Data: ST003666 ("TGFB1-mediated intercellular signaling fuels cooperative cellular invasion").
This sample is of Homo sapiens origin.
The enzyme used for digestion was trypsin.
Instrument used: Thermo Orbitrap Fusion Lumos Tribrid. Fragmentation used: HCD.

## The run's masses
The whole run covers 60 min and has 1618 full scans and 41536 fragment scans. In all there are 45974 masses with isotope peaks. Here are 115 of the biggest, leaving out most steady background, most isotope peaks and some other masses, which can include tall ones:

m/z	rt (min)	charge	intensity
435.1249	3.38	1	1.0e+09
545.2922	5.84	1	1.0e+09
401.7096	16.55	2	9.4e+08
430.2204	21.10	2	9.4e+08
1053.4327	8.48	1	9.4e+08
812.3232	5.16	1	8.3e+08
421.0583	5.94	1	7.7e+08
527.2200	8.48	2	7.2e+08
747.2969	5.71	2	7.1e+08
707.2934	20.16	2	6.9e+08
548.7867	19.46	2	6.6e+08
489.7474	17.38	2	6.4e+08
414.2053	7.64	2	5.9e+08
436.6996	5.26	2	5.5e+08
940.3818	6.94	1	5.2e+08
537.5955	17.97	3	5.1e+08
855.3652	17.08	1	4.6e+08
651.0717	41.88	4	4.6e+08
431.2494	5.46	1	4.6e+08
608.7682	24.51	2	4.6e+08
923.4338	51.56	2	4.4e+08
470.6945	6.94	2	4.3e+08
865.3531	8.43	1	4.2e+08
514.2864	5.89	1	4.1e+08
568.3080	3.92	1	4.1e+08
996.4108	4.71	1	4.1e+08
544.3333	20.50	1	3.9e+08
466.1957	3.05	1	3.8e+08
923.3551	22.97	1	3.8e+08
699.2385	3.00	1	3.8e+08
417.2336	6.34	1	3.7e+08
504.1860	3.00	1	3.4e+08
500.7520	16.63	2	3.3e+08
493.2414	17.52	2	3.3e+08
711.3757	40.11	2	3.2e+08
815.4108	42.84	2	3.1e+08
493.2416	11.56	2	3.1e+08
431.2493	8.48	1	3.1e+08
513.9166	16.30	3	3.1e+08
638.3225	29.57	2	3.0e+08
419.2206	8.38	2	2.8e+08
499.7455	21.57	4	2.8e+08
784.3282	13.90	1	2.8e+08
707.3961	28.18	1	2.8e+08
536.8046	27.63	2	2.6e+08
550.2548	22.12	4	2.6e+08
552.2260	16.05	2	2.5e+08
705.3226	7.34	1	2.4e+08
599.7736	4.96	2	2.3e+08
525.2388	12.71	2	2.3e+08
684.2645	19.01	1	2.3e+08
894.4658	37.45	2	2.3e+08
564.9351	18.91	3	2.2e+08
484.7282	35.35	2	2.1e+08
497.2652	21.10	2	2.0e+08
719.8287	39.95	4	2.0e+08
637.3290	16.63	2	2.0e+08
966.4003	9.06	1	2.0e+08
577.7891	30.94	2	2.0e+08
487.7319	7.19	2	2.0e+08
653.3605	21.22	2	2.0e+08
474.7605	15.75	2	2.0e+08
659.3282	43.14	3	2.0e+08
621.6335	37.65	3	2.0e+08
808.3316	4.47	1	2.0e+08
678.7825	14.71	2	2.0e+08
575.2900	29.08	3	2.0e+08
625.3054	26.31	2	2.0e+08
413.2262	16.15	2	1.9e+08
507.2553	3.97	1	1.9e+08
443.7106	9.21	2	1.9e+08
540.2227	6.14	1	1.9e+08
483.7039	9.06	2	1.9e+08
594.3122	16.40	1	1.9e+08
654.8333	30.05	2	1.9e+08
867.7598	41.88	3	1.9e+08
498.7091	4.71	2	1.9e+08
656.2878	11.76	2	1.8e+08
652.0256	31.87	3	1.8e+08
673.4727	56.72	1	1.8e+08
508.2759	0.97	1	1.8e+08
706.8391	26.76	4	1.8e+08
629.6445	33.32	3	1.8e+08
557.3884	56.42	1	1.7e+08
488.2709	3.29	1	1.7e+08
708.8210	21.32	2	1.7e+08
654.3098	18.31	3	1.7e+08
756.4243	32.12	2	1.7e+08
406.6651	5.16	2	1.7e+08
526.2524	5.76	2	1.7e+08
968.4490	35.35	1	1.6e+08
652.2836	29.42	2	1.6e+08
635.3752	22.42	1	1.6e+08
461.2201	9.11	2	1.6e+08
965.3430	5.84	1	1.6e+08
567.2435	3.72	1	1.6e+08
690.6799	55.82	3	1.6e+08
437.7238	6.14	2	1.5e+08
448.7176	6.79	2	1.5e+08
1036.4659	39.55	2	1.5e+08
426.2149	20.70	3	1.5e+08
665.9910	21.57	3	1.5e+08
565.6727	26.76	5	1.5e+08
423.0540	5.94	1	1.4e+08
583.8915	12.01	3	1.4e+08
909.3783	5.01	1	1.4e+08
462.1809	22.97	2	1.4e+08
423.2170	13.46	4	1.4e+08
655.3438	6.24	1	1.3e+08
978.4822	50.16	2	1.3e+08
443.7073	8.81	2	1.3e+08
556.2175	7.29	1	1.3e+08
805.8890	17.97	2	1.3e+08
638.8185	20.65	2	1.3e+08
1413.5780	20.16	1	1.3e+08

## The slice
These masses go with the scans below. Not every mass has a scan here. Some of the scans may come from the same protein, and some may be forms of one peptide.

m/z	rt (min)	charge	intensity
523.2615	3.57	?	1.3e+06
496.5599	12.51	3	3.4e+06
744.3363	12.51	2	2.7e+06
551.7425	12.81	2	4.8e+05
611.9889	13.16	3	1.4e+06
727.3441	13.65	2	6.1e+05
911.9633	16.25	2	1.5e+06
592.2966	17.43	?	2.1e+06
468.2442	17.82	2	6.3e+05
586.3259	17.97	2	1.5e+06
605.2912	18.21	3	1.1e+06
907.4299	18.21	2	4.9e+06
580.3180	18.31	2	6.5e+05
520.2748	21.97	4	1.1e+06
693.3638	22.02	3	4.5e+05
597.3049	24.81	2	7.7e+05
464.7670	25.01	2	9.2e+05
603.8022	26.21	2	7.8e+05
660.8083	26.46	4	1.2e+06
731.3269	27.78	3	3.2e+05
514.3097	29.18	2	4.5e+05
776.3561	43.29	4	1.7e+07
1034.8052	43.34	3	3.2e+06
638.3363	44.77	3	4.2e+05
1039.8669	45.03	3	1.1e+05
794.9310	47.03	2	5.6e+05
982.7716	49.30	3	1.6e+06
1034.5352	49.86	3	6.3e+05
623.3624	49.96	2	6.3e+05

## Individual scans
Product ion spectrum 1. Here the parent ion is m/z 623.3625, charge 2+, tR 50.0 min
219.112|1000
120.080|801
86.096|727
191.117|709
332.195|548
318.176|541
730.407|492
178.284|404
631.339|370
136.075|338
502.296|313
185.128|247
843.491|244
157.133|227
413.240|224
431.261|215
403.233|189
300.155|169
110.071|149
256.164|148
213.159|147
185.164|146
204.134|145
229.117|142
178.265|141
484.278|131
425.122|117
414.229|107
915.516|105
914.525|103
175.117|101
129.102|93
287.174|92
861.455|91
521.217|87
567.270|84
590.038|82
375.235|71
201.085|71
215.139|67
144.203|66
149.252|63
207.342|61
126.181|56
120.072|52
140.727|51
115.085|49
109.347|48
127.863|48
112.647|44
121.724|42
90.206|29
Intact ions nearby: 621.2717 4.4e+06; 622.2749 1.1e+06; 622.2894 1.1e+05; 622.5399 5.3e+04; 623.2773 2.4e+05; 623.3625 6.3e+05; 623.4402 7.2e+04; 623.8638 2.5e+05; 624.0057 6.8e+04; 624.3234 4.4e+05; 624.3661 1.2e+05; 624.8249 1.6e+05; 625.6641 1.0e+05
Candidate peptides:
#1 FALAIVEALNGK, 0.99
Protein: Parkinson disease protein 7 (PARK7, Q99497)
Peak labels:
m/z 86.096: imm L/I
m/z 120.080: imm F
m/z 129.102: y1-H2O
m/z 157.133: internal AL-CO
m/z 185.128: internal AL
m/z 185.164: internal IV-CO
m/z 191.117: a2
m/z 201.085: internal EA
m/z 204.134: y2
m/z 213.159: internal IV
m/z 219.112: b2
m/z 229.117: internal VE
m/z 256.164: internal ALA
m/z 300.155: internal VEA
m/z 318.176: y3
m/z 332.195: b3
m/z 375.235: a4
m/z 403.233: b4
m/z 413.240: y8-H2O++
m/z 414.229: y4-NH3
m/z 431.261: y4
m/z 502.296: y5
m/z 631.339: y6
m/z 730.407: y7
m/z 843.491: y8
m/z 914.525: y9

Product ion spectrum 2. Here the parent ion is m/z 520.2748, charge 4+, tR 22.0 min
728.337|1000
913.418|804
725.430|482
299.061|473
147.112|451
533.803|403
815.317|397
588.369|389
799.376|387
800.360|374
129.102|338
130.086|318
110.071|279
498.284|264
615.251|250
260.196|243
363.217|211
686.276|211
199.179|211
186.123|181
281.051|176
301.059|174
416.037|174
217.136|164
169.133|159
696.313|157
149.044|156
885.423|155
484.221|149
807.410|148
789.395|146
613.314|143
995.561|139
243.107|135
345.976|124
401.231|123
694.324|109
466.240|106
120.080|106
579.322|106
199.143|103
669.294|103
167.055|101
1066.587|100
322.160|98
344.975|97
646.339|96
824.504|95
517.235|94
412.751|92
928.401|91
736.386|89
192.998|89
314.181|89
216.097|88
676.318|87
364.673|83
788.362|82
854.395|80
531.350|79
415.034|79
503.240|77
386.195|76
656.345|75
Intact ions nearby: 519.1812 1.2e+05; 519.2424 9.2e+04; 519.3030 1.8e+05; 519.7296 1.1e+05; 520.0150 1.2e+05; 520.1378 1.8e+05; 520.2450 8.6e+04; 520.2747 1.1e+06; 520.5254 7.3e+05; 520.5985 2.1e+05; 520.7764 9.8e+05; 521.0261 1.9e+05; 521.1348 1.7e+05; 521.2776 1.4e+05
Candidate peptides:
#1 IMRPDDANVAGNVHGGTILK, 0.99
Protein: Cytosolic acyl coenzyme A thioester hydrolase (ACOT7, O00154)
Peak labels:
m/z 110.071: imm H
m/z 129.102: y1-H2O
m/z 130.086: y1-NH3
m/z 147.112: y1
m/z 216.097: internal GGT
m/z 217.136: a2
m/z 243.107: internal AGN
m/z 260.196: y2
m/z 363.217: y7++
m/z 364.673: b6++
m/z 401.231: b3
m/z 412.751: y8++
m/z 498.284: b4
m/z 531.350: y5
m/z 533.803: y11++
m/z 588.369: y6
m/z 613.314: b5
m/z 725.430: y7
m/z 728.337: b6
m/z 799.376: b7
m/z 824.504: y8
m/z 885.423: a8
m/z 913.418: b8
m/z 995.561: y10

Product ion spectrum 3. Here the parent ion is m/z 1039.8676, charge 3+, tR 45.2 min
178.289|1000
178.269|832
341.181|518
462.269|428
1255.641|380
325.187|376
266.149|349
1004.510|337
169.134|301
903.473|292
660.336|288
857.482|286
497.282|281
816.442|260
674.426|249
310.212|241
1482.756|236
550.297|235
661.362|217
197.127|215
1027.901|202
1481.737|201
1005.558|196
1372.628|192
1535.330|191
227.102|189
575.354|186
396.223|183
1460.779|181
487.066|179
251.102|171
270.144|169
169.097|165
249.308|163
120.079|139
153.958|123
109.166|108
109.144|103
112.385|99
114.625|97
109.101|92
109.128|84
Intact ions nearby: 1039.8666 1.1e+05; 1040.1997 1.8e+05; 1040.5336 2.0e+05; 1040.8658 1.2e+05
Candidate peptides:
#1 TAPVQAPPAPVIVTETPEPAM[Oxidation]TSGVYRPPGA, 0.50
Protein: Protein CDV3 homolog (CDV3, Q9UKY7), if the peptide is right
Peak labels:
m/z 266.149: internal APP
m/z 270.144: b3
m/z 310.212: internal PVI
m/z 325.187: internal PVQ
m/z 341.181: y4
m/z 396.223: internal APVQ
m/z 462.269: internal PPAPV
m/z 497.282: y5
m/z 550.297: b6-H2O
m/z 575.354: internal PPAPVI
m/z 660.336: y6
m/z 816.442: y8
m/z 903.473: y9
m/z 1004.510: y10
m/z 1255.641: y13-CH4SO
m/z 1481.737: y15-CH4SO

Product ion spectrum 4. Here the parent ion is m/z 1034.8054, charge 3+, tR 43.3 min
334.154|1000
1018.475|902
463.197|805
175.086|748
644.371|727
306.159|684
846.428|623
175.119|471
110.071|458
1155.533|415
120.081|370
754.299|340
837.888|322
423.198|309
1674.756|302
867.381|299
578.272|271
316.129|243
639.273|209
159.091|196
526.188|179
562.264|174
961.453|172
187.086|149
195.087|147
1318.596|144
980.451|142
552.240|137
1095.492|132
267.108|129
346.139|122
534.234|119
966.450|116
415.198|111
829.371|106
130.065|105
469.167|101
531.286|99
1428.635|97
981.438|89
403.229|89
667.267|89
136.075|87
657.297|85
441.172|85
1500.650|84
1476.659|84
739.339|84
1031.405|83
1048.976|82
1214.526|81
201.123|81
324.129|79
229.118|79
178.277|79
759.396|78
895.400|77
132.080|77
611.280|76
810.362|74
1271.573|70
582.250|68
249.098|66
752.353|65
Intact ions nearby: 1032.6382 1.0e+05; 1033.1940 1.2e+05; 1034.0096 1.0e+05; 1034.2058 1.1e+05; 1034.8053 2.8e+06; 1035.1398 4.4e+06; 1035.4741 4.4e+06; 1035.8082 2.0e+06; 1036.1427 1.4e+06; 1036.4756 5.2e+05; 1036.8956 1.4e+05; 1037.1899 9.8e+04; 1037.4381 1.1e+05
Candidate peptides:
#1 FWEVISDEHGIDPTGTYHGDSDLQLDR, 0.99
Protein: Tubulin beta chain (TUBB, P07437)
Peak labels:
m/z 110.071: imm H
m/z 120.081: imm F
m/z 136.075: imm Y
m/z 159.091: imm W
m/z 175.119: y1
m/z 195.087: internal HG
m/z 201.123: internal IS
m/z 229.118: internal EV
m/z 249.098: internal EH-H2O
m/z 267.108: internal EH
m/z 306.159: a2
m/z 316.129: internal WE
m/z 324.129: internal EHG
m/z 334.154: b2
m/z 403.229: y3
m/z 415.198: internal WEV
m/z 423.198: internal HGID
m/z 463.197: b3
m/z 469.167: internal SDEH
m/z 531.286: y4
m/z 562.264: b4
m/z 578.272: y10++
m/z 644.371: y5
m/z 657.297: internal PTGTYH
m/z 759.396: y6
m/z 829.371: y15-NH3++
m/z 837.888: y15++
m/z 846.428: y7
m/z 895.400: y16++
m/z 961.453: y8
m/z 980.451: y18++
m/z 1018.475: y9
m/z 1048.976: y19++
m/z 1155.533: y10
m/z 1214.526: y22++
m/z 1318.596: y11
m/z 1428.635: b12
m/z 1476.659: y13
m/z 1674.756: y15

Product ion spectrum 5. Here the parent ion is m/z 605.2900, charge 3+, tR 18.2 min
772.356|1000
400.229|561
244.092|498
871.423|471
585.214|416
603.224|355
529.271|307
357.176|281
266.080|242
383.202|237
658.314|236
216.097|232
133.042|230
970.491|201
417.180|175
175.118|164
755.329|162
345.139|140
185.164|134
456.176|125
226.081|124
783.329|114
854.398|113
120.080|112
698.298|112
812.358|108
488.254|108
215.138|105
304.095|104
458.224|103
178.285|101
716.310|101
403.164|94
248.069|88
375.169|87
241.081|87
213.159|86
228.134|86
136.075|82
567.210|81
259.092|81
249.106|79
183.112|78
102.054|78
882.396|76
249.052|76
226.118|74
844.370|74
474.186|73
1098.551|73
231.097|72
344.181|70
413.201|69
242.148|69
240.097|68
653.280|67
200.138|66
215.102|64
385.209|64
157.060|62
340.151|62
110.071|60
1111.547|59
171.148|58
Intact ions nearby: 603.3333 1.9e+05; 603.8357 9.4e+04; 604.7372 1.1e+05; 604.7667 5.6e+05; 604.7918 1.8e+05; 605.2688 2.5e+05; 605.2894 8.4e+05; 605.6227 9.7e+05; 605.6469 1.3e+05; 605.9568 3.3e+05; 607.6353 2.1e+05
Candidate peptides:
#1 EETNEIQVVNEEPQR, 0.99
Protein: Golgi membrane protein 1 (GOLM1, Q8NBJ4)
Peak labels:
m/z 102.054: a1
m/z 175.118: y1
m/z 200.138: internal QV-CO
m/z 216.097: internal TN
m/z 226.081: internal NE-H2O
m/z 226.118: internal PQ
m/z 228.134: internal QV
m/z 231.097: a2
m/z 241.081: b2-H2O
m/z 242.148: internal IQ
m/z 244.092: internal NE
m/z 259.092: b2
m/z 345.139: internal ETN
m/z 357.176: internal NEI
m/z 383.202: y3-NH3
m/z 400.229: y3
m/z 456.176: b4-H2O
m/z 458.224: internal TNEI
m/z 474.186: b4
m/z 529.271: y4
m/z 585.214: b5-H2O
m/z 603.224: b5
m/z 658.314: y5
m/z 698.298: b6-H2O
m/z 716.310: b6
m/z 755.329: y6-NH3
m/z 772.356: y6
m/z 844.370: b7
m/z 854.398: y7-NH3
m/z 871.423: y7
m/z 970.491: y8
m/z 1098.551: y9

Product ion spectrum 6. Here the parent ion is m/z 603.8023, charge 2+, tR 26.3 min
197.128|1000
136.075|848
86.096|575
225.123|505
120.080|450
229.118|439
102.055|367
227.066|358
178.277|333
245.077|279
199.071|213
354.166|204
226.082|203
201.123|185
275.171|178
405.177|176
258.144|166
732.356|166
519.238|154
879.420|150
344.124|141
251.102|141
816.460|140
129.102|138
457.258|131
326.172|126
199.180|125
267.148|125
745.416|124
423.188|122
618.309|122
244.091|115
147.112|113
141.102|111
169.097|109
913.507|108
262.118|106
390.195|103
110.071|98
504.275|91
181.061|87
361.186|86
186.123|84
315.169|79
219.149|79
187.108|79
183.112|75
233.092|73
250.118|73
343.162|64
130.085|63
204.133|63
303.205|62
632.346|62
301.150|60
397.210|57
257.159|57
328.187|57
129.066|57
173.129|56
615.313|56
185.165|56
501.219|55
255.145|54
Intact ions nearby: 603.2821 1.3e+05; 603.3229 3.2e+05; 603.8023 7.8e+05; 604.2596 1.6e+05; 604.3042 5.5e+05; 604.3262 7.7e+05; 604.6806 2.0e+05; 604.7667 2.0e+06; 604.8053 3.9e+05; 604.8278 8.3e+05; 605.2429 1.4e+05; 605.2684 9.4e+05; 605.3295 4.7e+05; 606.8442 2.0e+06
Candidate peptides:
#1 IDVFNVEDQK, 0.99
Protein: Golgi membrane protein 1 (GOLM1, Q8NBJ4)
Peak labels:
m/z 86.096: imm L/I
m/z 102.055: imm E
m/z 120.080: imm F
m/z 129.102: y1-H2O
m/z 130.085: y1-NH3
m/z 147.112: y1
m/z 201.123: a2
m/z 229.118: b2
m/z 257.159: y2-H2O
m/z 258.144: y2-NH3
m/z 275.171: y2
m/z 301.150: y5-NH3++
m/z 328.187: b3
m/z 343.162: internal NVE
m/z 361.186: internal VFN
m/z 390.195: y3
m/z 519.238: y4
m/z 618.309: y5
m/z 732.356: y6
m/z 879.420: y7

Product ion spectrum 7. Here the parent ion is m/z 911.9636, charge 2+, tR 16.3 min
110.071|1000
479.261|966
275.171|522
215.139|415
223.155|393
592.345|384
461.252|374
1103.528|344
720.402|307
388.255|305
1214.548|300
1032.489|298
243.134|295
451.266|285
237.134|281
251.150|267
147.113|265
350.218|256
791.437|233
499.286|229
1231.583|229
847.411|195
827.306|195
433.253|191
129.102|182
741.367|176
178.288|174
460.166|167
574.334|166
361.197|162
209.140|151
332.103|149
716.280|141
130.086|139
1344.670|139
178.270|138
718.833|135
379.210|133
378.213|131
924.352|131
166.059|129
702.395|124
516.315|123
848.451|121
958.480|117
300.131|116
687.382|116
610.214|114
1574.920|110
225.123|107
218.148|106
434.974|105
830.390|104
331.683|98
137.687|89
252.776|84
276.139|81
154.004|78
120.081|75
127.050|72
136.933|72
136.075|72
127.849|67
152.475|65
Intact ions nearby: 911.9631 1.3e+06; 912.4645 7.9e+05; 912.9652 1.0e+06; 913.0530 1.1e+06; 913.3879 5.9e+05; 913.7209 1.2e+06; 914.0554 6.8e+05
Candidate peptides:
#1 EIVHIQAGQC[Carbamidomethyl]GNQIGAK, 0.50
#2 EIVHLQAGQC[Carbamidomethyl]GNQIGAK, 0.50
Protein: Tubulin beta chain (TUBB, P07437) (or a close relative)
Peak labels under the best match:
m/z 110.071: imm H
m/z 129.102: y1-H2O
m/z 130.086: y1-NH3
m/z 147.113: y1
m/z 209.140: internal VH-CO
m/z 215.139: a2
m/z 218.148: y2
m/z 223.155: internal HI-CO
m/z 225.123: b2-H2O
m/z 237.134: internal VH
m/z 243.134: b2
m/z 251.150: internal HI
m/z 275.171: y3
m/z 300.131: internal GNQ
m/z 332.103: internal C[Carbamidomethyl]GN
m/z 350.218: internal IVH
m/z 379.210: internal HIQ
m/z 388.255: y4
m/z 451.266: a4
m/z 461.252: b4-H2O
m/z 479.261: b4
m/z 499.286: y5-NH3
m/z 516.315: y5
m/z 574.334: b5-H2O
m/z 592.345: b5
m/z 687.382: y7
m/z 702.395: b6-H2O
m/z 720.402: b6
m/z 741.367: y14++
m/z 791.437: b7
m/z 847.411: y8
m/z 1032.489: y10
m/z 1103.528: y11
m/z 1214.548: y12-NH3
m/z 1231.583: y12
m/z 1344.670: y13

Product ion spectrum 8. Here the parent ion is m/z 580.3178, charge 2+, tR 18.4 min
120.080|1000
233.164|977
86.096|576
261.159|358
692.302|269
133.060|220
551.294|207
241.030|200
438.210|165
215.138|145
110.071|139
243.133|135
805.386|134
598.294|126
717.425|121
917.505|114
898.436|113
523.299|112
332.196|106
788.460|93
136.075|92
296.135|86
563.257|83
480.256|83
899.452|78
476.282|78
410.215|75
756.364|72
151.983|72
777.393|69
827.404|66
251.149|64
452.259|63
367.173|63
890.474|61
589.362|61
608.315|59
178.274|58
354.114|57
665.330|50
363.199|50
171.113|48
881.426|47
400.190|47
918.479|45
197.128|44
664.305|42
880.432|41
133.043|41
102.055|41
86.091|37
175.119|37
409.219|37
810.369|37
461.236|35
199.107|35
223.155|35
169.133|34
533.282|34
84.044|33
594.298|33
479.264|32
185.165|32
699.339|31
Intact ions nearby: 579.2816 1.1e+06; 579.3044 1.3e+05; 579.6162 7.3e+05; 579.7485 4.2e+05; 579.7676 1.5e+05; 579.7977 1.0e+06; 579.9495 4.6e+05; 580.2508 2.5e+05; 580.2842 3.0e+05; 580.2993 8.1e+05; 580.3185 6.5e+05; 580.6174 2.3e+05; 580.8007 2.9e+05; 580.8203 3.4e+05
Candidate peptides:
#1 IEEAGAIISTR, 0.90
Protein: Cytosolic acyl coenzyme A thioester hydrolase (ACOT7, O00154)
Peak labels:
m/z 84.044: imm E-H2O
m/z 86.096: imm L/I
m/z 102.055: imm E
m/z 175.119: y1
m/z 215.138: a2
m/z 243.133: b2
m/z 363.199: y3
m/z 476.282: y4
m/z 589.362: y5
m/z 717.425: y7
m/z 788.460: y8
m/z 917.505: y9

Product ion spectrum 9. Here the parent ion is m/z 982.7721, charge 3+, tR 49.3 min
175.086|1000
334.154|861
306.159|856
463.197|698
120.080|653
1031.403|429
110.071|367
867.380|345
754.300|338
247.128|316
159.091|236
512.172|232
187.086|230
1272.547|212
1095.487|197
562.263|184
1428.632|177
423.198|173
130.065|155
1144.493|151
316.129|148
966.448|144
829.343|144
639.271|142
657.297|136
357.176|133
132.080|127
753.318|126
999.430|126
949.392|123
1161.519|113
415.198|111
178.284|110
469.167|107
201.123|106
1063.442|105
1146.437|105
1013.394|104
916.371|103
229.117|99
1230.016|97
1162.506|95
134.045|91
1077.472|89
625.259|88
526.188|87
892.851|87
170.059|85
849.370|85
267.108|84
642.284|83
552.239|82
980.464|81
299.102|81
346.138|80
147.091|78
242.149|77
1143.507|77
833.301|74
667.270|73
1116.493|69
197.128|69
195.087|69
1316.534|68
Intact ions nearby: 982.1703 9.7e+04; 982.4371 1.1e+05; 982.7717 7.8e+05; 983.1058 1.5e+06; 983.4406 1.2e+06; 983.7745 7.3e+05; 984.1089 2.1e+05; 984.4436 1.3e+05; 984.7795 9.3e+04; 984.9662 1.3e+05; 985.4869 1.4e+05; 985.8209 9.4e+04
Relative to scan 4, this peptide measures about 156.10 Da lighter. The peaks in common include scan 4's b2, b3, b4 and b12. Moved by the same mass: scan 4's y3 to 247.128 (y2 here), y10 to 999.430 (y9 here), y11 to 1162.506 (y10 here).
Candidate peptides:
#1 FWEVISDEHGIDPTGTYHGDSDLQLD, 0.90
Protein: Tubulin beta chain (TUBB, P07437)
Peak labels:
m/z 110.071: imm H
m/z 120.080: imm F
m/z 134.045: y1
m/z 159.091: imm W
m/z 195.087: internal HG
m/z 201.123: internal IS
m/z 229.117: y2-H2O
m/z 242.149: internal LQ
m/z 247.128: y2
m/z 267.108: internal EH
m/z 306.159: a2
m/z 316.129: internal WE
m/z 334.154: b2
m/z 357.176: y3-H2O
m/z 415.198: internal WEV
m/z 423.198: internal HGID
m/z 463.197: b3
m/z 469.167: internal SDEH
m/z 562.263: b4
m/z 657.297: internal PTGTYH
m/z 999.430: y9
m/z 1143.507: b9
m/z 1144.493: y10-H2O
m/z 1162.506: y10
m/z 1230.016: b22++
m/z 1428.632: b12

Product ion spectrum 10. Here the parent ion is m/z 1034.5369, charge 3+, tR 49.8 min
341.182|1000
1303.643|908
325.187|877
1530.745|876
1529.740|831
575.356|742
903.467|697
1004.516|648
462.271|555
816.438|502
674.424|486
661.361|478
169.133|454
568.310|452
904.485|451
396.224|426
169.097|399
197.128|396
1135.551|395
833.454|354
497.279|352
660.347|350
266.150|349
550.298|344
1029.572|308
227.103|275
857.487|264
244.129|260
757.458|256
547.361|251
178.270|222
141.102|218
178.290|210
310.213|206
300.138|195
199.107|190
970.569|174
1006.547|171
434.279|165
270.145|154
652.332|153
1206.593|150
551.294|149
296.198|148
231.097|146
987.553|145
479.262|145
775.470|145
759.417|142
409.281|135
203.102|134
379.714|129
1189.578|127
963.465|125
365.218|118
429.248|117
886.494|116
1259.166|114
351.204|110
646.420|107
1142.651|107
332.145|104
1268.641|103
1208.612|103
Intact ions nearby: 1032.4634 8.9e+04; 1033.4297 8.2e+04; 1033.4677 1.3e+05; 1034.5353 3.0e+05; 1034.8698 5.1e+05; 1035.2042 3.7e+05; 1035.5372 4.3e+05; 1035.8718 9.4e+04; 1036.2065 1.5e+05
Candidate peptides:
#1 TAPVQAPPAPVIVTETPEPAMTSGVYRPPGA, 0.99
Protein: Protein CDV3 homolog (CDV3, Q9UKY7)
Peak labels:
m/z 141.102: internal AP-CO
m/z 169.097: internal AP
m/z 169.133: internal PV-CO
m/z 197.128: internal PV
m/z 199.107: internal TP
m/z 203.102: internal TE-CO
m/z 227.103: internal PE
m/z 231.097: internal TE
m/z 244.129: y3
m/z 266.150: internal APP
m/z 270.145: b3
m/z 300.138: internal PAM
m/z 310.213: internal PVI
m/z 325.187: internal PVQ
m/z 332.145: internal TET
m/z 341.182: y4
m/z 351.204: b4-H2O
m/z 365.218: internal PAPV
m/z 396.224: internal APVQ
m/z 409.281: internal PVIV
m/z 462.271: internal PPAPV
m/z 479.262: b5-H2O
m/z 497.279: b5
m/z 550.298: b6-H2O
m/z 568.310: b6
m/z 575.356: internal PPAPVI
m/z 652.332: y13++
m/z 660.347: y6
m/z 759.417: y7
m/z 816.438: y8
m/z 833.454: b9
m/z 903.467: y9
m/z 1004.516: y10
m/z 1029.572: b11
m/z 1135.551: y11
m/z 1142.651: b12
m/z 1189.578: y12-NH3
m/z 1206.593: y12
m/z 1303.643: y13
m/z 1529.740: y15
m/z 1530.745: y15 13C

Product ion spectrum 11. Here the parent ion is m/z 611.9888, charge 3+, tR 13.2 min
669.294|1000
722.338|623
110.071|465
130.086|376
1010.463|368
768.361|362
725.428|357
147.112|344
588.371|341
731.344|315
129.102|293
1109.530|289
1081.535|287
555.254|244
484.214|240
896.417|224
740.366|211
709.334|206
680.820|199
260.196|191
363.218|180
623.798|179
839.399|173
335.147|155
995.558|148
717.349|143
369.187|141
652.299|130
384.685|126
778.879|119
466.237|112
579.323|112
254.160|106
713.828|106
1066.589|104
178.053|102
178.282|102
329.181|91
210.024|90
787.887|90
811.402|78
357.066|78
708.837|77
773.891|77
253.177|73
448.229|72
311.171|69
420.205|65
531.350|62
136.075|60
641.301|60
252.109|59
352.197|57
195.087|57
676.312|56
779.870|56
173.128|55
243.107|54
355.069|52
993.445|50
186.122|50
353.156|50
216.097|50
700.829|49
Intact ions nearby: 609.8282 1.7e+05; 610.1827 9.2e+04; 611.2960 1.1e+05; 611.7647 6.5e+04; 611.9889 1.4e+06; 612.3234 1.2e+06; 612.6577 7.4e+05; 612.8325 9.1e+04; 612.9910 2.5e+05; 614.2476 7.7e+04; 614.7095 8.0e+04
Against scan 2, the neutral mass is about 244.13 Da lighter. Shared peaks include scan 2's y1, y2, y5, y6, y7, y7++ and y10. Moved by the same mass: that scan's b4 to 254.160 (b2 here), b5 to 369.187 (b3 here), b6 to 484.214 (b4 here), b7 to 555.254 (b5 here), b8 to 669.294 (b6 here).
Candidate peptides:
#1 RPDDANVAGNVHGGTILK, 0.99
Protein: Cytosolic acyl coenzyme A thioester hydrolase (ACOT7, O00154)
Peak labels:
m/z 110.071: imm H
m/z 129.102: y1-H2O
m/z 130.086: y1-NH3
m/z 147.112: y1
m/z 195.087: internal HG
m/z 216.097: internal GGT
m/z 243.107: internal AGN
m/z 252.109: internal HGG
m/z 254.160: b2
m/z 260.196: y2
m/z 329.181: internal GGTI
m/z 335.147: b6++
m/z 353.156: internal HGGT
m/z 363.218: y7++
m/z 369.187: b3
m/z 384.685: b7++
m/z 420.205: b8++
m/z 484.214: b4
m/z 531.350: y5
m/z 555.254: b5
m/z 588.371: y6
m/z 623.798: b12++
m/z 641.301: a6
m/z 669.294: b6
m/z 680.820: b14++
m/z 722.338: b15-H2O++
m/z 725.428: y7
m/z 731.344: b15++
m/z 740.366: a7
m/z 768.361: b7
m/z 778.879: b16-H2O++
m/z 787.887: b16++
m/z 811.402: a8
m/z 839.399: b8
m/z 896.417: b9
m/z 993.445: b10-NH3
m/z 995.558: y10
m/z 1010.463: b10
m/z 1066.589: y11
m/z 1081.535: a11
m/z 1109.530: b11

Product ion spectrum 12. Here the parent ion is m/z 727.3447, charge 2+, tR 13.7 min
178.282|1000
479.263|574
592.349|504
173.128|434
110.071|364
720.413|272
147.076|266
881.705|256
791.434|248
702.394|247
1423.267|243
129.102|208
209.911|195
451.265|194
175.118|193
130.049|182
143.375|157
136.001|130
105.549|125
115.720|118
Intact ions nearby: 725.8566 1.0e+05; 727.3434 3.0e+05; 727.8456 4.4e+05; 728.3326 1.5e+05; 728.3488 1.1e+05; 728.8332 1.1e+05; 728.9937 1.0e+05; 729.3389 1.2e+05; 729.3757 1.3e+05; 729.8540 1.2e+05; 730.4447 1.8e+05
Candidate peptides:
#1 EIVHIQAGQC[Carbamidomethyl]GNQ, 0.45
#2 EIVHLQAGQC[Carbamidomethyl]GNQ, 0.45
Protein: Tubulin beta chain (TUBB, P07437) (or a close relative)
Peak labels under the best match:
m/z 110.071: imm H
m/z 130.049: y1-NH3
m/z 147.076: y1
m/z 451.265: a4
m/z 479.263: b4
m/z 592.349: b5
m/z 702.394: b6-H2O
m/z 720.413: b6
m/z 791.434: b7

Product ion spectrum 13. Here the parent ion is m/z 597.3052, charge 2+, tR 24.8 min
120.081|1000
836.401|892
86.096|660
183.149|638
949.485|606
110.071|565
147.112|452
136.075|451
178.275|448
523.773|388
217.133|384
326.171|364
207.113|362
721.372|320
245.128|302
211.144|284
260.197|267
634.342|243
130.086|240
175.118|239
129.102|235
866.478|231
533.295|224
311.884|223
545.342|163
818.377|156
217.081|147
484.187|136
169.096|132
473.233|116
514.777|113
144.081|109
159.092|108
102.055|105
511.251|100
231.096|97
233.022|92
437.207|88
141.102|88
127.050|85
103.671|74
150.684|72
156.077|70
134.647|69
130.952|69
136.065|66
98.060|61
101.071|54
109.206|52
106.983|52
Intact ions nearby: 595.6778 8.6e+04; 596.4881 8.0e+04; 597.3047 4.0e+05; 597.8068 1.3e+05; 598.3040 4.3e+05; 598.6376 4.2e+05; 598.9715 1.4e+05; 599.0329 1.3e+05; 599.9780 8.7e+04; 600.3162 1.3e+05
Candidate peptides:
#1 FPLDSTGSELK, 0.99
Protein: Ubiquitin domain-containing protein UBFD1 (UBFD1, O14562)
Peak labels:
m/z 86.096: imm L/I
m/z 102.055: imm E
m/z 120.081: imm F
m/z 129.102: y1-H2O
m/z 130.086: y1-NH3
m/z 147.112: y1
m/z 183.149: internal PL-CO
m/z 211.144: internal PL
m/z 217.081: internal SE
m/z 217.133: a2
m/z 245.128: b2
m/z 260.197: y2
m/z 326.171: internal PLD
m/z 523.773: y10++
m/z 533.295: y5
m/z 634.342: y6
m/z 721.372: y7
m/z 836.401: y8
m/z 949.485: y9

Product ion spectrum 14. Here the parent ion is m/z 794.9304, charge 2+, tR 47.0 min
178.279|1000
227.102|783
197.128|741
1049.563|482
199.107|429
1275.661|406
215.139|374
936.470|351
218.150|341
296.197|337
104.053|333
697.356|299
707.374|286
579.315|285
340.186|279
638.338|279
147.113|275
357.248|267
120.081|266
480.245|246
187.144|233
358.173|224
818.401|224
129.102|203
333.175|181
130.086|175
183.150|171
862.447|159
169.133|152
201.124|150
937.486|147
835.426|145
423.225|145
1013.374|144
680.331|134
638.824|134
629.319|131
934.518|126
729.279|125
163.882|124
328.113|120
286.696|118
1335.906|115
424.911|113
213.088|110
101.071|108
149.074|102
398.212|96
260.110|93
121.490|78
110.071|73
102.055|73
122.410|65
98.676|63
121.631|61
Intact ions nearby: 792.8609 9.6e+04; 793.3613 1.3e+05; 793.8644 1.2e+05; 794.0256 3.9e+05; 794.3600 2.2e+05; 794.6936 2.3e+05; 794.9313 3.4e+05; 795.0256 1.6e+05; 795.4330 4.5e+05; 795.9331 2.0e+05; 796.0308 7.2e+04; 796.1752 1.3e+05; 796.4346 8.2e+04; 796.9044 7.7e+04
Candidate peptides:
#1 LTVPELTQQVFDAK, 0.99
Protein: Tubulin beta chain (TUBB, P07437)
Peak labels:
m/z 101.071: imm Q
m/z 102.055: imm E
m/z 120.081: imm F
m/z 129.102: y1-H2O
m/z 130.086: y1-NH3
m/z 147.113: y1
m/z 187.144: a2
m/z 197.128: b2-H2O
m/z 199.107: internal PE-CO
m/z 201.124: y2-NH3
m/z 215.139: b2
m/z 218.150: y2
m/z 227.102: internal PE
m/z 296.197: b3-H2O
m/z 333.175: y3
m/z 340.186: internal PEL
m/z 358.173: internal TQQ
m/z 480.245: y4
m/z 579.315: y5
m/z 629.319: y11-H2O++
m/z 638.338: y11++
m/z 697.356: internal PELTQQ
m/z 707.374: y6
m/z 818.401: y7-NH3
m/z 835.426: y7
m/z 936.470: y8
m/z 1049.563: y9
m/z 1275.661: y11

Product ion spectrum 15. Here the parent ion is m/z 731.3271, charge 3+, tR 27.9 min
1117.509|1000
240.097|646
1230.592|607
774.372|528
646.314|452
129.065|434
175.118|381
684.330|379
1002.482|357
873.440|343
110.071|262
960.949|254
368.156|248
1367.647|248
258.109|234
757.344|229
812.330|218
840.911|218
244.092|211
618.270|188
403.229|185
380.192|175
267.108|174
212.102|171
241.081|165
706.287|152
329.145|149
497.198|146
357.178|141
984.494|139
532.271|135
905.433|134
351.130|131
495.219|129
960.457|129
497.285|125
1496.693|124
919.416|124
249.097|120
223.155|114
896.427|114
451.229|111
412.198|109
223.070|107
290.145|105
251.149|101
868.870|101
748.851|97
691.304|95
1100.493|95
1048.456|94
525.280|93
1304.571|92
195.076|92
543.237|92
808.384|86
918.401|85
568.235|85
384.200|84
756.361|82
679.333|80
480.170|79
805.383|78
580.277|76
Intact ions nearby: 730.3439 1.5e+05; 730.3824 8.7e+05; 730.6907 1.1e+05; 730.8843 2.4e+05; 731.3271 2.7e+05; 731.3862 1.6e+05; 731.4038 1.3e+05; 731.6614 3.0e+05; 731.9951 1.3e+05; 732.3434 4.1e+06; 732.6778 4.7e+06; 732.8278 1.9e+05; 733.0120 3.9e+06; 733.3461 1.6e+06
Candidate peptides:
#1 DQLVIPDGQEEEQEAAGEGR with a sodium ion in place of a proton (+21.982 Da) (unlocalised), 0.30
Protein: Golgi membrane protein 1 (GOLM1, Q8NBJ4), if the peptide is right
Peak labels:
m/z 175.118: y1
m/z 244.092: b2
m/z 357.178: b3
m/z 706.287: y13++
m/z 812.330: y15++
m/z 868.870: y16++
m/z 918.401: y17++
m/z 1100.493: b10-NH3
m/z 1117.509: b10

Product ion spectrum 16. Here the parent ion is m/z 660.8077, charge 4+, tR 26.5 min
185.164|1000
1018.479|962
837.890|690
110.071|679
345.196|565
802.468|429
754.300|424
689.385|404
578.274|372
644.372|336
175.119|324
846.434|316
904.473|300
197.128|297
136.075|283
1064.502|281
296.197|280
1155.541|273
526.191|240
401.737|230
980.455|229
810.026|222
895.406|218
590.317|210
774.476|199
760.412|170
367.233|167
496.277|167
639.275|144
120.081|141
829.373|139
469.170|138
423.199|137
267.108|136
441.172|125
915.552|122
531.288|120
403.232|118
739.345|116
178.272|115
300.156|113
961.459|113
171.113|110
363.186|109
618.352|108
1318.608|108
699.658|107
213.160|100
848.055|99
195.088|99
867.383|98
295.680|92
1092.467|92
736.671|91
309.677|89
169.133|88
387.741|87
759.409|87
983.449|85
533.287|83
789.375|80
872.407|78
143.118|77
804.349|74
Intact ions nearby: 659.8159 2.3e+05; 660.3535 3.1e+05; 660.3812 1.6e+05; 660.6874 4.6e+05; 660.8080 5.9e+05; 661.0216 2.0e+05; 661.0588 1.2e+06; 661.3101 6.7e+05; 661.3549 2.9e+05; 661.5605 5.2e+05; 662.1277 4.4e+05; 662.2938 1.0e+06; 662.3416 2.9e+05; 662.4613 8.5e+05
Relative to scan 4, this peptide measures about 462.19 Da lighter. The peaks in common include that scan's y8, y9, y10, y10++, y11, y15++, y16++ and y18++.
Candidate peptides:
#1 VISDEHGIDPTGTYHGDSDLQLDR, 0.99
Protein: Tubulin beta chain (TUBB, P07437)
Peak labels:
m/z 110.071: imm H
m/z 136.075: imm Y
m/z 143.118: internal GI-CO
m/z 171.113: internal GI
m/z 175.119: y1
m/z 185.164: a2
m/z 195.088: internal HG
m/z 213.160: b2
m/z 267.108: internal EH
m/z 403.232: y3
m/z 423.199: internal HGID
m/z 469.170: internal SDEH
m/z 531.288: y4
m/z 578.274: y10++
m/z 644.372: y5
m/z 699.658: y19+++
m/z 759.409: y6
m/z 789.375: y14++
m/z 810.026: y22+++
m/z 829.373: y15-NH3++
m/z 837.890: y15++
m/z 846.434: y7
m/z 895.406: y16++
m/z 961.459: y8
m/z 980.455: y18++
m/z 1018.479: y9
m/z 1155.541: y10
m/z 1318.608: y11

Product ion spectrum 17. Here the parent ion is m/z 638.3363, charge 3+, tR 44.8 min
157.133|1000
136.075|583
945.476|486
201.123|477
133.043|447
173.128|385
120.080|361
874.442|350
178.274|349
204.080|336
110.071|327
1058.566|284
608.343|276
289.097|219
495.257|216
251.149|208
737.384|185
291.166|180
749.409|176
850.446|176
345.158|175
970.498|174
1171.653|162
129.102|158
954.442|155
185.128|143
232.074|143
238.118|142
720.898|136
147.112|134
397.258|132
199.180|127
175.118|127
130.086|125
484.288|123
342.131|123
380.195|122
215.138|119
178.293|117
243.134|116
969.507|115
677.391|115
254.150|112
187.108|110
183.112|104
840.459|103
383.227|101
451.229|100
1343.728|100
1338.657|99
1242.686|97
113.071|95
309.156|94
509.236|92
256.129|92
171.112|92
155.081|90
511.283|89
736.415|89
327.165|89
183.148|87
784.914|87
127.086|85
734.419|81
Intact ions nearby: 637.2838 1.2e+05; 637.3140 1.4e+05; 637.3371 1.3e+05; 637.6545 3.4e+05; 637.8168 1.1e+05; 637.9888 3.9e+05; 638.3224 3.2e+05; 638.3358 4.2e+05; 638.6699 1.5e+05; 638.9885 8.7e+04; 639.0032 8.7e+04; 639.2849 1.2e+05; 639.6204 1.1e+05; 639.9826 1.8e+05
Candidate peptides:
#1 AIC[Carbamidomethyl]AGPTALLAHEIGFGSK, 0.99
Protein: Parkinson disease protein 7 (PARK7, Q99497)
Peak labels:
m/z 110.071: imm H
m/z 120.080: imm F
m/z 127.086: internal GP-CO
m/z 129.102: y1-H2O
m/z 130.086: y1-NH3
m/z 133.043: imm C(cam)
m/z 147.112: y1
m/z 155.081: internal GP
m/z 157.133: a2
m/z 171.112: internal IG
m/z 185.128: b2
m/z 204.080: internal C[Carbamidomethyl]A-CO
m/z 215.138: internal EI-CO
m/z 232.074: internal C[Carbamidomethyl]A
m/z 238.118: internal GPT-H2O
m/z 243.134: internal EI
m/z 256.129: internal GPT
m/z 289.097: internal C[Carbamidomethyl]AG
m/z 291.166: y3
m/z 327.165: internal AGPT
m/z 345.158: b3
m/z 380.195: internal HEI
m/z 383.227: internal PTAL
m/z 451.229: internal LAHE
m/z 495.257: y5
m/z 608.343: y6
m/z 720.898: y14++
m/z 737.384: y7
m/z 749.409: y15++
m/z 784.914: y16++
m/z 874.442: y8
m/z 945.476: y9
m/z 1058.566: y10
m/z 1171.653: y11
m/z 1242.686: y12
m/z 1343.728: y13

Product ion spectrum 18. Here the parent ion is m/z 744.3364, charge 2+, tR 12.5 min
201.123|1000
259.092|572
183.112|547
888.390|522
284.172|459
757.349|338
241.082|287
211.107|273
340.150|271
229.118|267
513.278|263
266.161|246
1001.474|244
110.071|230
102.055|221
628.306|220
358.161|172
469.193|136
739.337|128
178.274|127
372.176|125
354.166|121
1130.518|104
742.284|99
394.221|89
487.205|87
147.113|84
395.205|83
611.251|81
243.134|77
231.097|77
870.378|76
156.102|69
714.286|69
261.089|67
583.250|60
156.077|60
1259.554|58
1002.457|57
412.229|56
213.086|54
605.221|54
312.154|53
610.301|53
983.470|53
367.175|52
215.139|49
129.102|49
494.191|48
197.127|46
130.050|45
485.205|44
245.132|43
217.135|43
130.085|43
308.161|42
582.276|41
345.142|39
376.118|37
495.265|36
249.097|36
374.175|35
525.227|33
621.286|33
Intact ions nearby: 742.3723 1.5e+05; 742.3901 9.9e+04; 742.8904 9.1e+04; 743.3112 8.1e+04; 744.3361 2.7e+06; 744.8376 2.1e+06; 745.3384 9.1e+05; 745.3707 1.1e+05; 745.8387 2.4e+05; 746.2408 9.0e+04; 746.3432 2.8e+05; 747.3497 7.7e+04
Candidate peptides:
#1 EVEELMEDTQHK, 0.99
Protein: Dickkopf-related protein 3 (DKK3, Q9UBP4)
Peak labels:
m/z 102.055: a1
m/z 110.071: imm H
m/z 129.102: y1-H2O
m/z 130.085: y1-NH3
m/z 147.113: y1
m/z 201.123: a2
m/z 211.107: b2-H2O
m/z 215.139: internal EL-CO
m/z 217.135: internal LM-CO
m/z 229.118: b2
m/z 231.097: internal EE-CO
m/z 241.082: internal EE-H2O
m/z 243.134: internal EL
m/z 245.132: internal LM
m/z 259.092: internal EE
m/z 261.089: internal ME
m/z 266.161: y2-H2O
m/z 284.172: y2
m/z 340.150: b3-H2O
m/z 345.142: internal DTQ
m/z 354.166: internal EEL-H2O
m/z 358.161: b3
m/z 367.175: internal TQH
m/z 372.176: internal EEL
m/z 374.175: internal ELM
m/z 376.118: internal MED
m/z 394.221: y3-H2O
m/z 395.205: y3-NH3
m/z 412.229: y3
m/z 469.193: b4-H2O
m/z 487.205: b4
m/z 495.265: y4-H2O
m/z 513.278: y4
m/z 582.276: b5-H2O
m/z 610.301: y5-H2O
m/z 628.306: y5
m/z 739.337: y6-H2O
m/z 757.349: y6
m/z 870.378: y7-H2O
m/z 888.390: y7
m/z 983.470: y8-H2O
m/z 1001.474: y8
m/z 1130.518: y9
m/z 1259.554: y10

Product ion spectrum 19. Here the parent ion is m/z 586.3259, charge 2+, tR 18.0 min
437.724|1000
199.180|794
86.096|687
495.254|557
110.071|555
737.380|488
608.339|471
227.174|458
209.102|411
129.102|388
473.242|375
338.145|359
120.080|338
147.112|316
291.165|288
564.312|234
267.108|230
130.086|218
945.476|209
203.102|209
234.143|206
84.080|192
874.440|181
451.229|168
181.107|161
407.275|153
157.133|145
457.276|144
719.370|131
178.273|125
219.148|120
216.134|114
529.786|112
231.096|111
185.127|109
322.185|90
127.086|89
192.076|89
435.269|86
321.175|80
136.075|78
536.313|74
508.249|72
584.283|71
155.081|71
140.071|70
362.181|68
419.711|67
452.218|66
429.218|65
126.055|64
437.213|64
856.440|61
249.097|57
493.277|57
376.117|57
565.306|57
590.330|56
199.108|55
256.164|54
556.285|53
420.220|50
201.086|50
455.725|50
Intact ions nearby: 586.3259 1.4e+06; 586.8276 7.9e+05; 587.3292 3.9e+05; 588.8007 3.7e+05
Compared with scan 17, the neutral mass is about 741.35 Da lighter. Recurring here: that scan's y1, y3, y5, y6, y7, y8 and y9.
Candidate peptides:
#1 LLAHEIGFGSK, 0.99
Protein: Parkinson disease protein 7 (PARK7, Q99497)
Peak labels:
m/z 84.080: imm K-NH3
m/z 86.096: imm L/I
m/z 110.071: imm H
m/z 120.080: imm F
m/z 129.102: y1-H2O
m/z 130.086: y1-NH3
m/z 147.112: y1
m/z 157.133: internal LA-CO
m/z 181.107: internal AH-CO
m/z 185.127: internal LA
m/z 199.180: a2
m/z 209.102: internal AH
m/z 216.134: y2-H2O
m/z 227.174: b2
m/z 234.143: y2
m/z 249.097: internal HE-H2O
m/z 267.108: internal HE
m/z 291.165: y3
m/z 322.185: internal LAH
m/z 338.145: internal AHE
m/z 407.275: a4
m/z 420.220: y4-H2O
m/z 435.269: b4
m/z 437.213: internal HEIG
m/z 437.724: y8++
m/z 451.229: internal LAHE
m/z 473.242: y9++
m/z 495.254: y5
m/z 529.786: y10++
m/z 536.313: a5
m/z 564.312: b5
m/z 590.330: y6-H2O
m/z 608.339: y6
m/z 719.370: y7-H2O
m/z 737.380: y7
m/z 874.440: y8
m/z 945.476: y9

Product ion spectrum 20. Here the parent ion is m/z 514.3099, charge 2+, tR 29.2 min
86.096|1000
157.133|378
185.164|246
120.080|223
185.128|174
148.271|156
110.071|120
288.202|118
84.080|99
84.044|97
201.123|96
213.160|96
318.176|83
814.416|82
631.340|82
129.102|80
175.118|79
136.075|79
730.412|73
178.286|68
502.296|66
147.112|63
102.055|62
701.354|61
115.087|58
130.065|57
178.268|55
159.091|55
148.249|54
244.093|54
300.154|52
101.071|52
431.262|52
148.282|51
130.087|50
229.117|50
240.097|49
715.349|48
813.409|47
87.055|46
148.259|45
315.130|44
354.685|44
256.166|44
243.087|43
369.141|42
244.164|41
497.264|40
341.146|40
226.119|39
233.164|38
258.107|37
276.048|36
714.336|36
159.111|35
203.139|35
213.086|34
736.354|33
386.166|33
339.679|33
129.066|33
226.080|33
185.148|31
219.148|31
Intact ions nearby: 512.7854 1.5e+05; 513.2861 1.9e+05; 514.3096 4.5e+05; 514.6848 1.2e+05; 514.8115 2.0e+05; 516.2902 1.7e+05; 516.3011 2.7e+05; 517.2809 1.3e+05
Relative to scan 1, this peptide measures about 218.11 Da lighter. Shared peaks include scan 1's y3, y4, y5, y6 and y7. Moved by the same mass: scan 1's b4 to 185.128 (b2 here).
Candidate peptides:
#1 LAIVEALNGK, 0.95
Protein: Parkinson disease protein 7 (PARK7, Q99497)
Peak labels:
m/z 84.044: imm E-H2O
m/z 84.080: imm K-NH3
m/z 86.096: imm L/I
m/z 87.055: imm N
m/z 102.055: imm E
m/z 129.102: y1-H2O
m/z 130.087: y1-NH3
m/z 147.112: y1
m/z 157.133: a2
m/z 185.128: b2
m/z 300.154: internal VEA
m/z 318.176: y3
m/z 431.262: y4
m/z 502.296: y5
m/z 631.340: y6
m/z 730.412: y7

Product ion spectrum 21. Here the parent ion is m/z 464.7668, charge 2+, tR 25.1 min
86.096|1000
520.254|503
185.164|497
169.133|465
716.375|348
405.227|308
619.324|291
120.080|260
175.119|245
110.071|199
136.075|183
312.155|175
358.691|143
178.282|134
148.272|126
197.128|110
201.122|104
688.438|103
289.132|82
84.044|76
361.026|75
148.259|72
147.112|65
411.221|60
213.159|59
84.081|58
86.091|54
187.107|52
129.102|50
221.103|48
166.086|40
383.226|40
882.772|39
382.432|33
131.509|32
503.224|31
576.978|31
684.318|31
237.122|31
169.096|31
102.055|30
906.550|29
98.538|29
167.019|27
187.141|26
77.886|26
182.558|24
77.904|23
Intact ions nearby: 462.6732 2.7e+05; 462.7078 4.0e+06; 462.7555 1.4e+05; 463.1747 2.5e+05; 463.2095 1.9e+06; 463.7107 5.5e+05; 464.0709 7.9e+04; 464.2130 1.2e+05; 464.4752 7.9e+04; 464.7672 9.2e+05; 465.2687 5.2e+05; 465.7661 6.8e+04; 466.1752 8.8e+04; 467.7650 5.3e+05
Candidate peptides:
#1 VIPVDVMR, 0.99
Protein: Parkinson disease protein 7 (PARK7, Q99497)
Peak labels:
m/z 86.096: imm L/I
m/z 169.133: internal PV-CO
m/z 175.119: y1
m/z 185.164: a2
m/z 197.128: internal PV
m/z 213.159: b2
m/z 289.132: y2-NH3
m/z 312.155: internal PVD
m/z 358.691: y6++
m/z 405.227: y3
m/z 411.221: internal PVDV
m/z 503.224: y4-NH3
m/z 520.254: y4
m/z 619.324: y5
m/z 716.375: y6

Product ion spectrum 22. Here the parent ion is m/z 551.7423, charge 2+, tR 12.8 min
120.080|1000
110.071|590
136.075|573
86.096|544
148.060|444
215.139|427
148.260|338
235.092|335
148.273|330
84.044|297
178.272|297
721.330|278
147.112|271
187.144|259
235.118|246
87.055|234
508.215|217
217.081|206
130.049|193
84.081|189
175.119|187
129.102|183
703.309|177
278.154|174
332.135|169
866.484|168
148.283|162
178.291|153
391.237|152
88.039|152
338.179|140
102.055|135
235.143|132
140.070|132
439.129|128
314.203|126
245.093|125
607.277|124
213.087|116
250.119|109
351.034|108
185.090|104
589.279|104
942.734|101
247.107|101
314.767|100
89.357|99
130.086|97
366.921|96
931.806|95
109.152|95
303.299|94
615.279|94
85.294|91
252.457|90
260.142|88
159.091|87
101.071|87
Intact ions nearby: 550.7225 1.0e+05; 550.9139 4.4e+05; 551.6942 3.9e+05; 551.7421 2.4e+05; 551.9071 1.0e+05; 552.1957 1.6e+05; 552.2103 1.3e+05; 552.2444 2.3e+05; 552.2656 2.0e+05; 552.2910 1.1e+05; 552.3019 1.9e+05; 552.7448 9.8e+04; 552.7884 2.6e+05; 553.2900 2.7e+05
Candidate peptides:
#1 HPDASVNFSE, 0.99
Protein: High mobility group protein B1 (HMGB1, P09429)
Peak labels:
m/z 84.044: imm E-H2O
m/z 87.055: imm N
m/z 88.039: imm D
m/z 102.055: imm E
m/z 110.071: imm H
m/z 120.080: imm F
m/z 130.049: y1-H2O
m/z 148.060: y1
m/z 217.081: y2-H2O
m/z 235.092: y2
m/z 235.118: b2
m/z 332.135: b3-H2O
m/z 508.215: b5
m/z 589.279: b6-H2O
m/z 607.277: b6
m/z 703.309: b7-H2O
m/z 721.330: b7

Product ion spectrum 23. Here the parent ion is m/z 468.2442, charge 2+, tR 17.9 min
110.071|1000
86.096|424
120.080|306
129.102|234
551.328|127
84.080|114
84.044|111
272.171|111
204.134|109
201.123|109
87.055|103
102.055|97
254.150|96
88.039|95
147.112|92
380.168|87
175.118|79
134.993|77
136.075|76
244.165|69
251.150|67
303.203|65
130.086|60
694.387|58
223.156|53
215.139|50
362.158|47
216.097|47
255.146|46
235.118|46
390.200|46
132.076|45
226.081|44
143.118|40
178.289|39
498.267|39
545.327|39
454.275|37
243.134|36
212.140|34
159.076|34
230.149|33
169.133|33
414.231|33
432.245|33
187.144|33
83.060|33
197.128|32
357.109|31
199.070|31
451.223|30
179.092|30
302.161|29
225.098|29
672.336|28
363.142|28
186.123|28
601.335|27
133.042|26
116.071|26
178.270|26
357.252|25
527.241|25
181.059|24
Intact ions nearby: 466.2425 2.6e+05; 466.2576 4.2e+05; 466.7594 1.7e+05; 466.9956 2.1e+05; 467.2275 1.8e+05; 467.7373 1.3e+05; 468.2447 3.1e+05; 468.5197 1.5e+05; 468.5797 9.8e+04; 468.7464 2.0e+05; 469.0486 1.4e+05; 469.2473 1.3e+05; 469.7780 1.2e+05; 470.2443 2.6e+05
Candidate peptides:
#1 NEFLEVGK, 0.85
Protein: Eukaryotic translation initiation factor 3 subunit A (EIF3A, Q14152)
Peak labels:
m/z 84.044: imm E-H2O
m/z 84.080: imm K-NH3
m/z 86.096: imm L/I
m/z 87.055: a1
m/z 102.055: imm E
m/z 120.080: imm F
m/z 129.102: y1-H2O
m/z 130.086: y1-NH3
m/z 147.112: y1
m/z 186.123: y2-H2O
m/z 204.134: y2
m/z 216.097: a2
m/z 226.081: b2-H2O
m/z 303.203: y3
m/z 390.200: internal EFL
m/z 414.231: y4-H2O
m/z 432.245: y4
m/z 545.327: y5

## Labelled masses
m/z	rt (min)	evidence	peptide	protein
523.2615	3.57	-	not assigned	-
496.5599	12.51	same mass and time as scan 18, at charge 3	EVEELMEDTQHK	DKK3
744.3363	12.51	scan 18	EVEELMEDTQHK	DKK3
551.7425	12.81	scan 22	HPDASVNFSE	HMGB1
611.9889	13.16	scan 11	RPDDANVAGNVHGGTILK	ACOT7
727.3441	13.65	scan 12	EIVHIQAGQC[Carbamidomethyl]GNQ (I or L uncertain)	TUBB (or a close relative)
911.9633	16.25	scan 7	EIVHIQAGQC[Carbamidomethyl]GNQIGAK (I or L uncertain)	TUBB (or a close relative)
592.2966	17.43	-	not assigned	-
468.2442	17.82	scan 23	NEFLEVGK	EIF3A
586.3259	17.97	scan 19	LLAHEIGFGSK	PARK7
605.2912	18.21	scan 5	EETNEIQVVNEEPQR	GOLM1
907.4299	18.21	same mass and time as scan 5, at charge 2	EETNEIQVVNEEPQR	GOLM1
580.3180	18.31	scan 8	IEEAGAIISTR	ACOT7
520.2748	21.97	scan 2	IMRPDDANVAGNVHGGTILK	ACOT7
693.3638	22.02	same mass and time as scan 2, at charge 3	IMRPDDANVAGNVHGGTILK	ACOT7
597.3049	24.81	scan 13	FPLDSTGSELK	UBFD1
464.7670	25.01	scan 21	VIPVDVMR	PARK7
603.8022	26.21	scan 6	IDVFNVEDQK	GOLM1
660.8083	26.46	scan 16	VISDEHGIDPTGTYHGDSDLQLDR	TUBB
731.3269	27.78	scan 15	DQLVIPDGQEEEQEAAGEGR + a sodium ion in place of a proton (+21.982 Da) (site open) (only a guess)	GOLM1, if the peptide is right
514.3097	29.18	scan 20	LAIVEALNGK	PARK7
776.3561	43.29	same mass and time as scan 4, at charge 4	FWEVISDEHGIDPTGTYHGDSDLQLDR	TUBB
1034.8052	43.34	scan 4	FWEVISDEHGIDPTGTYHGDSDLQLDR	TUBB
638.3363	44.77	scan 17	AIC[Carbamidomethyl]AGPTALLAHEIGFGSK	PARK7
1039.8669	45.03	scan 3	TAPVQAPPAPVIVTETPEPAM[Oxidation]TSGVYRPPGA (uncertain)	CDV3, if the peptide is right
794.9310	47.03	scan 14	LTVPELTQQVFDAK	TUBB
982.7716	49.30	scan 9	FWEVISDEHGIDPTGTYHGDSDLQLD	TUBB
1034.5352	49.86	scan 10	TAPVQAPPAPVIVTETPEPAMTSGVYRPPGA	CDV3
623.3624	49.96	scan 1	FALAIVEALNGK	PARK7

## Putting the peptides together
- Scans 1, 17, 19, 20 and 21: 5 peptides of Parkinson disease protein 7 (PARK7, Q99497). These scans cover residues 20-27, 104-122 and 164-175 of its 189 residues.
- Scans 2, 8 and 11: 3 peptides of Cytosolic acyl coenzyme A thioester hydrolase (ACOT7, O00154). These scans cover residues 59-78 and 80-90 of its 380 residues.
- Scans 4, 7, 9, 12, 14 and 16: 6 peptides of Tubulin beta chain (TUBB, P07437). These scans cover residues 3-46 and 284-297 of its 444 residues. 2 of the peptides could also come from a close relative.
- Scans 5 and 6: 2 peptides of Golgi membrane protein 1 (GOLM1, Q8NBJ4). These scans cover residues 253-267 and 375-384 of its 401 residues. Scan 15 may belong here too.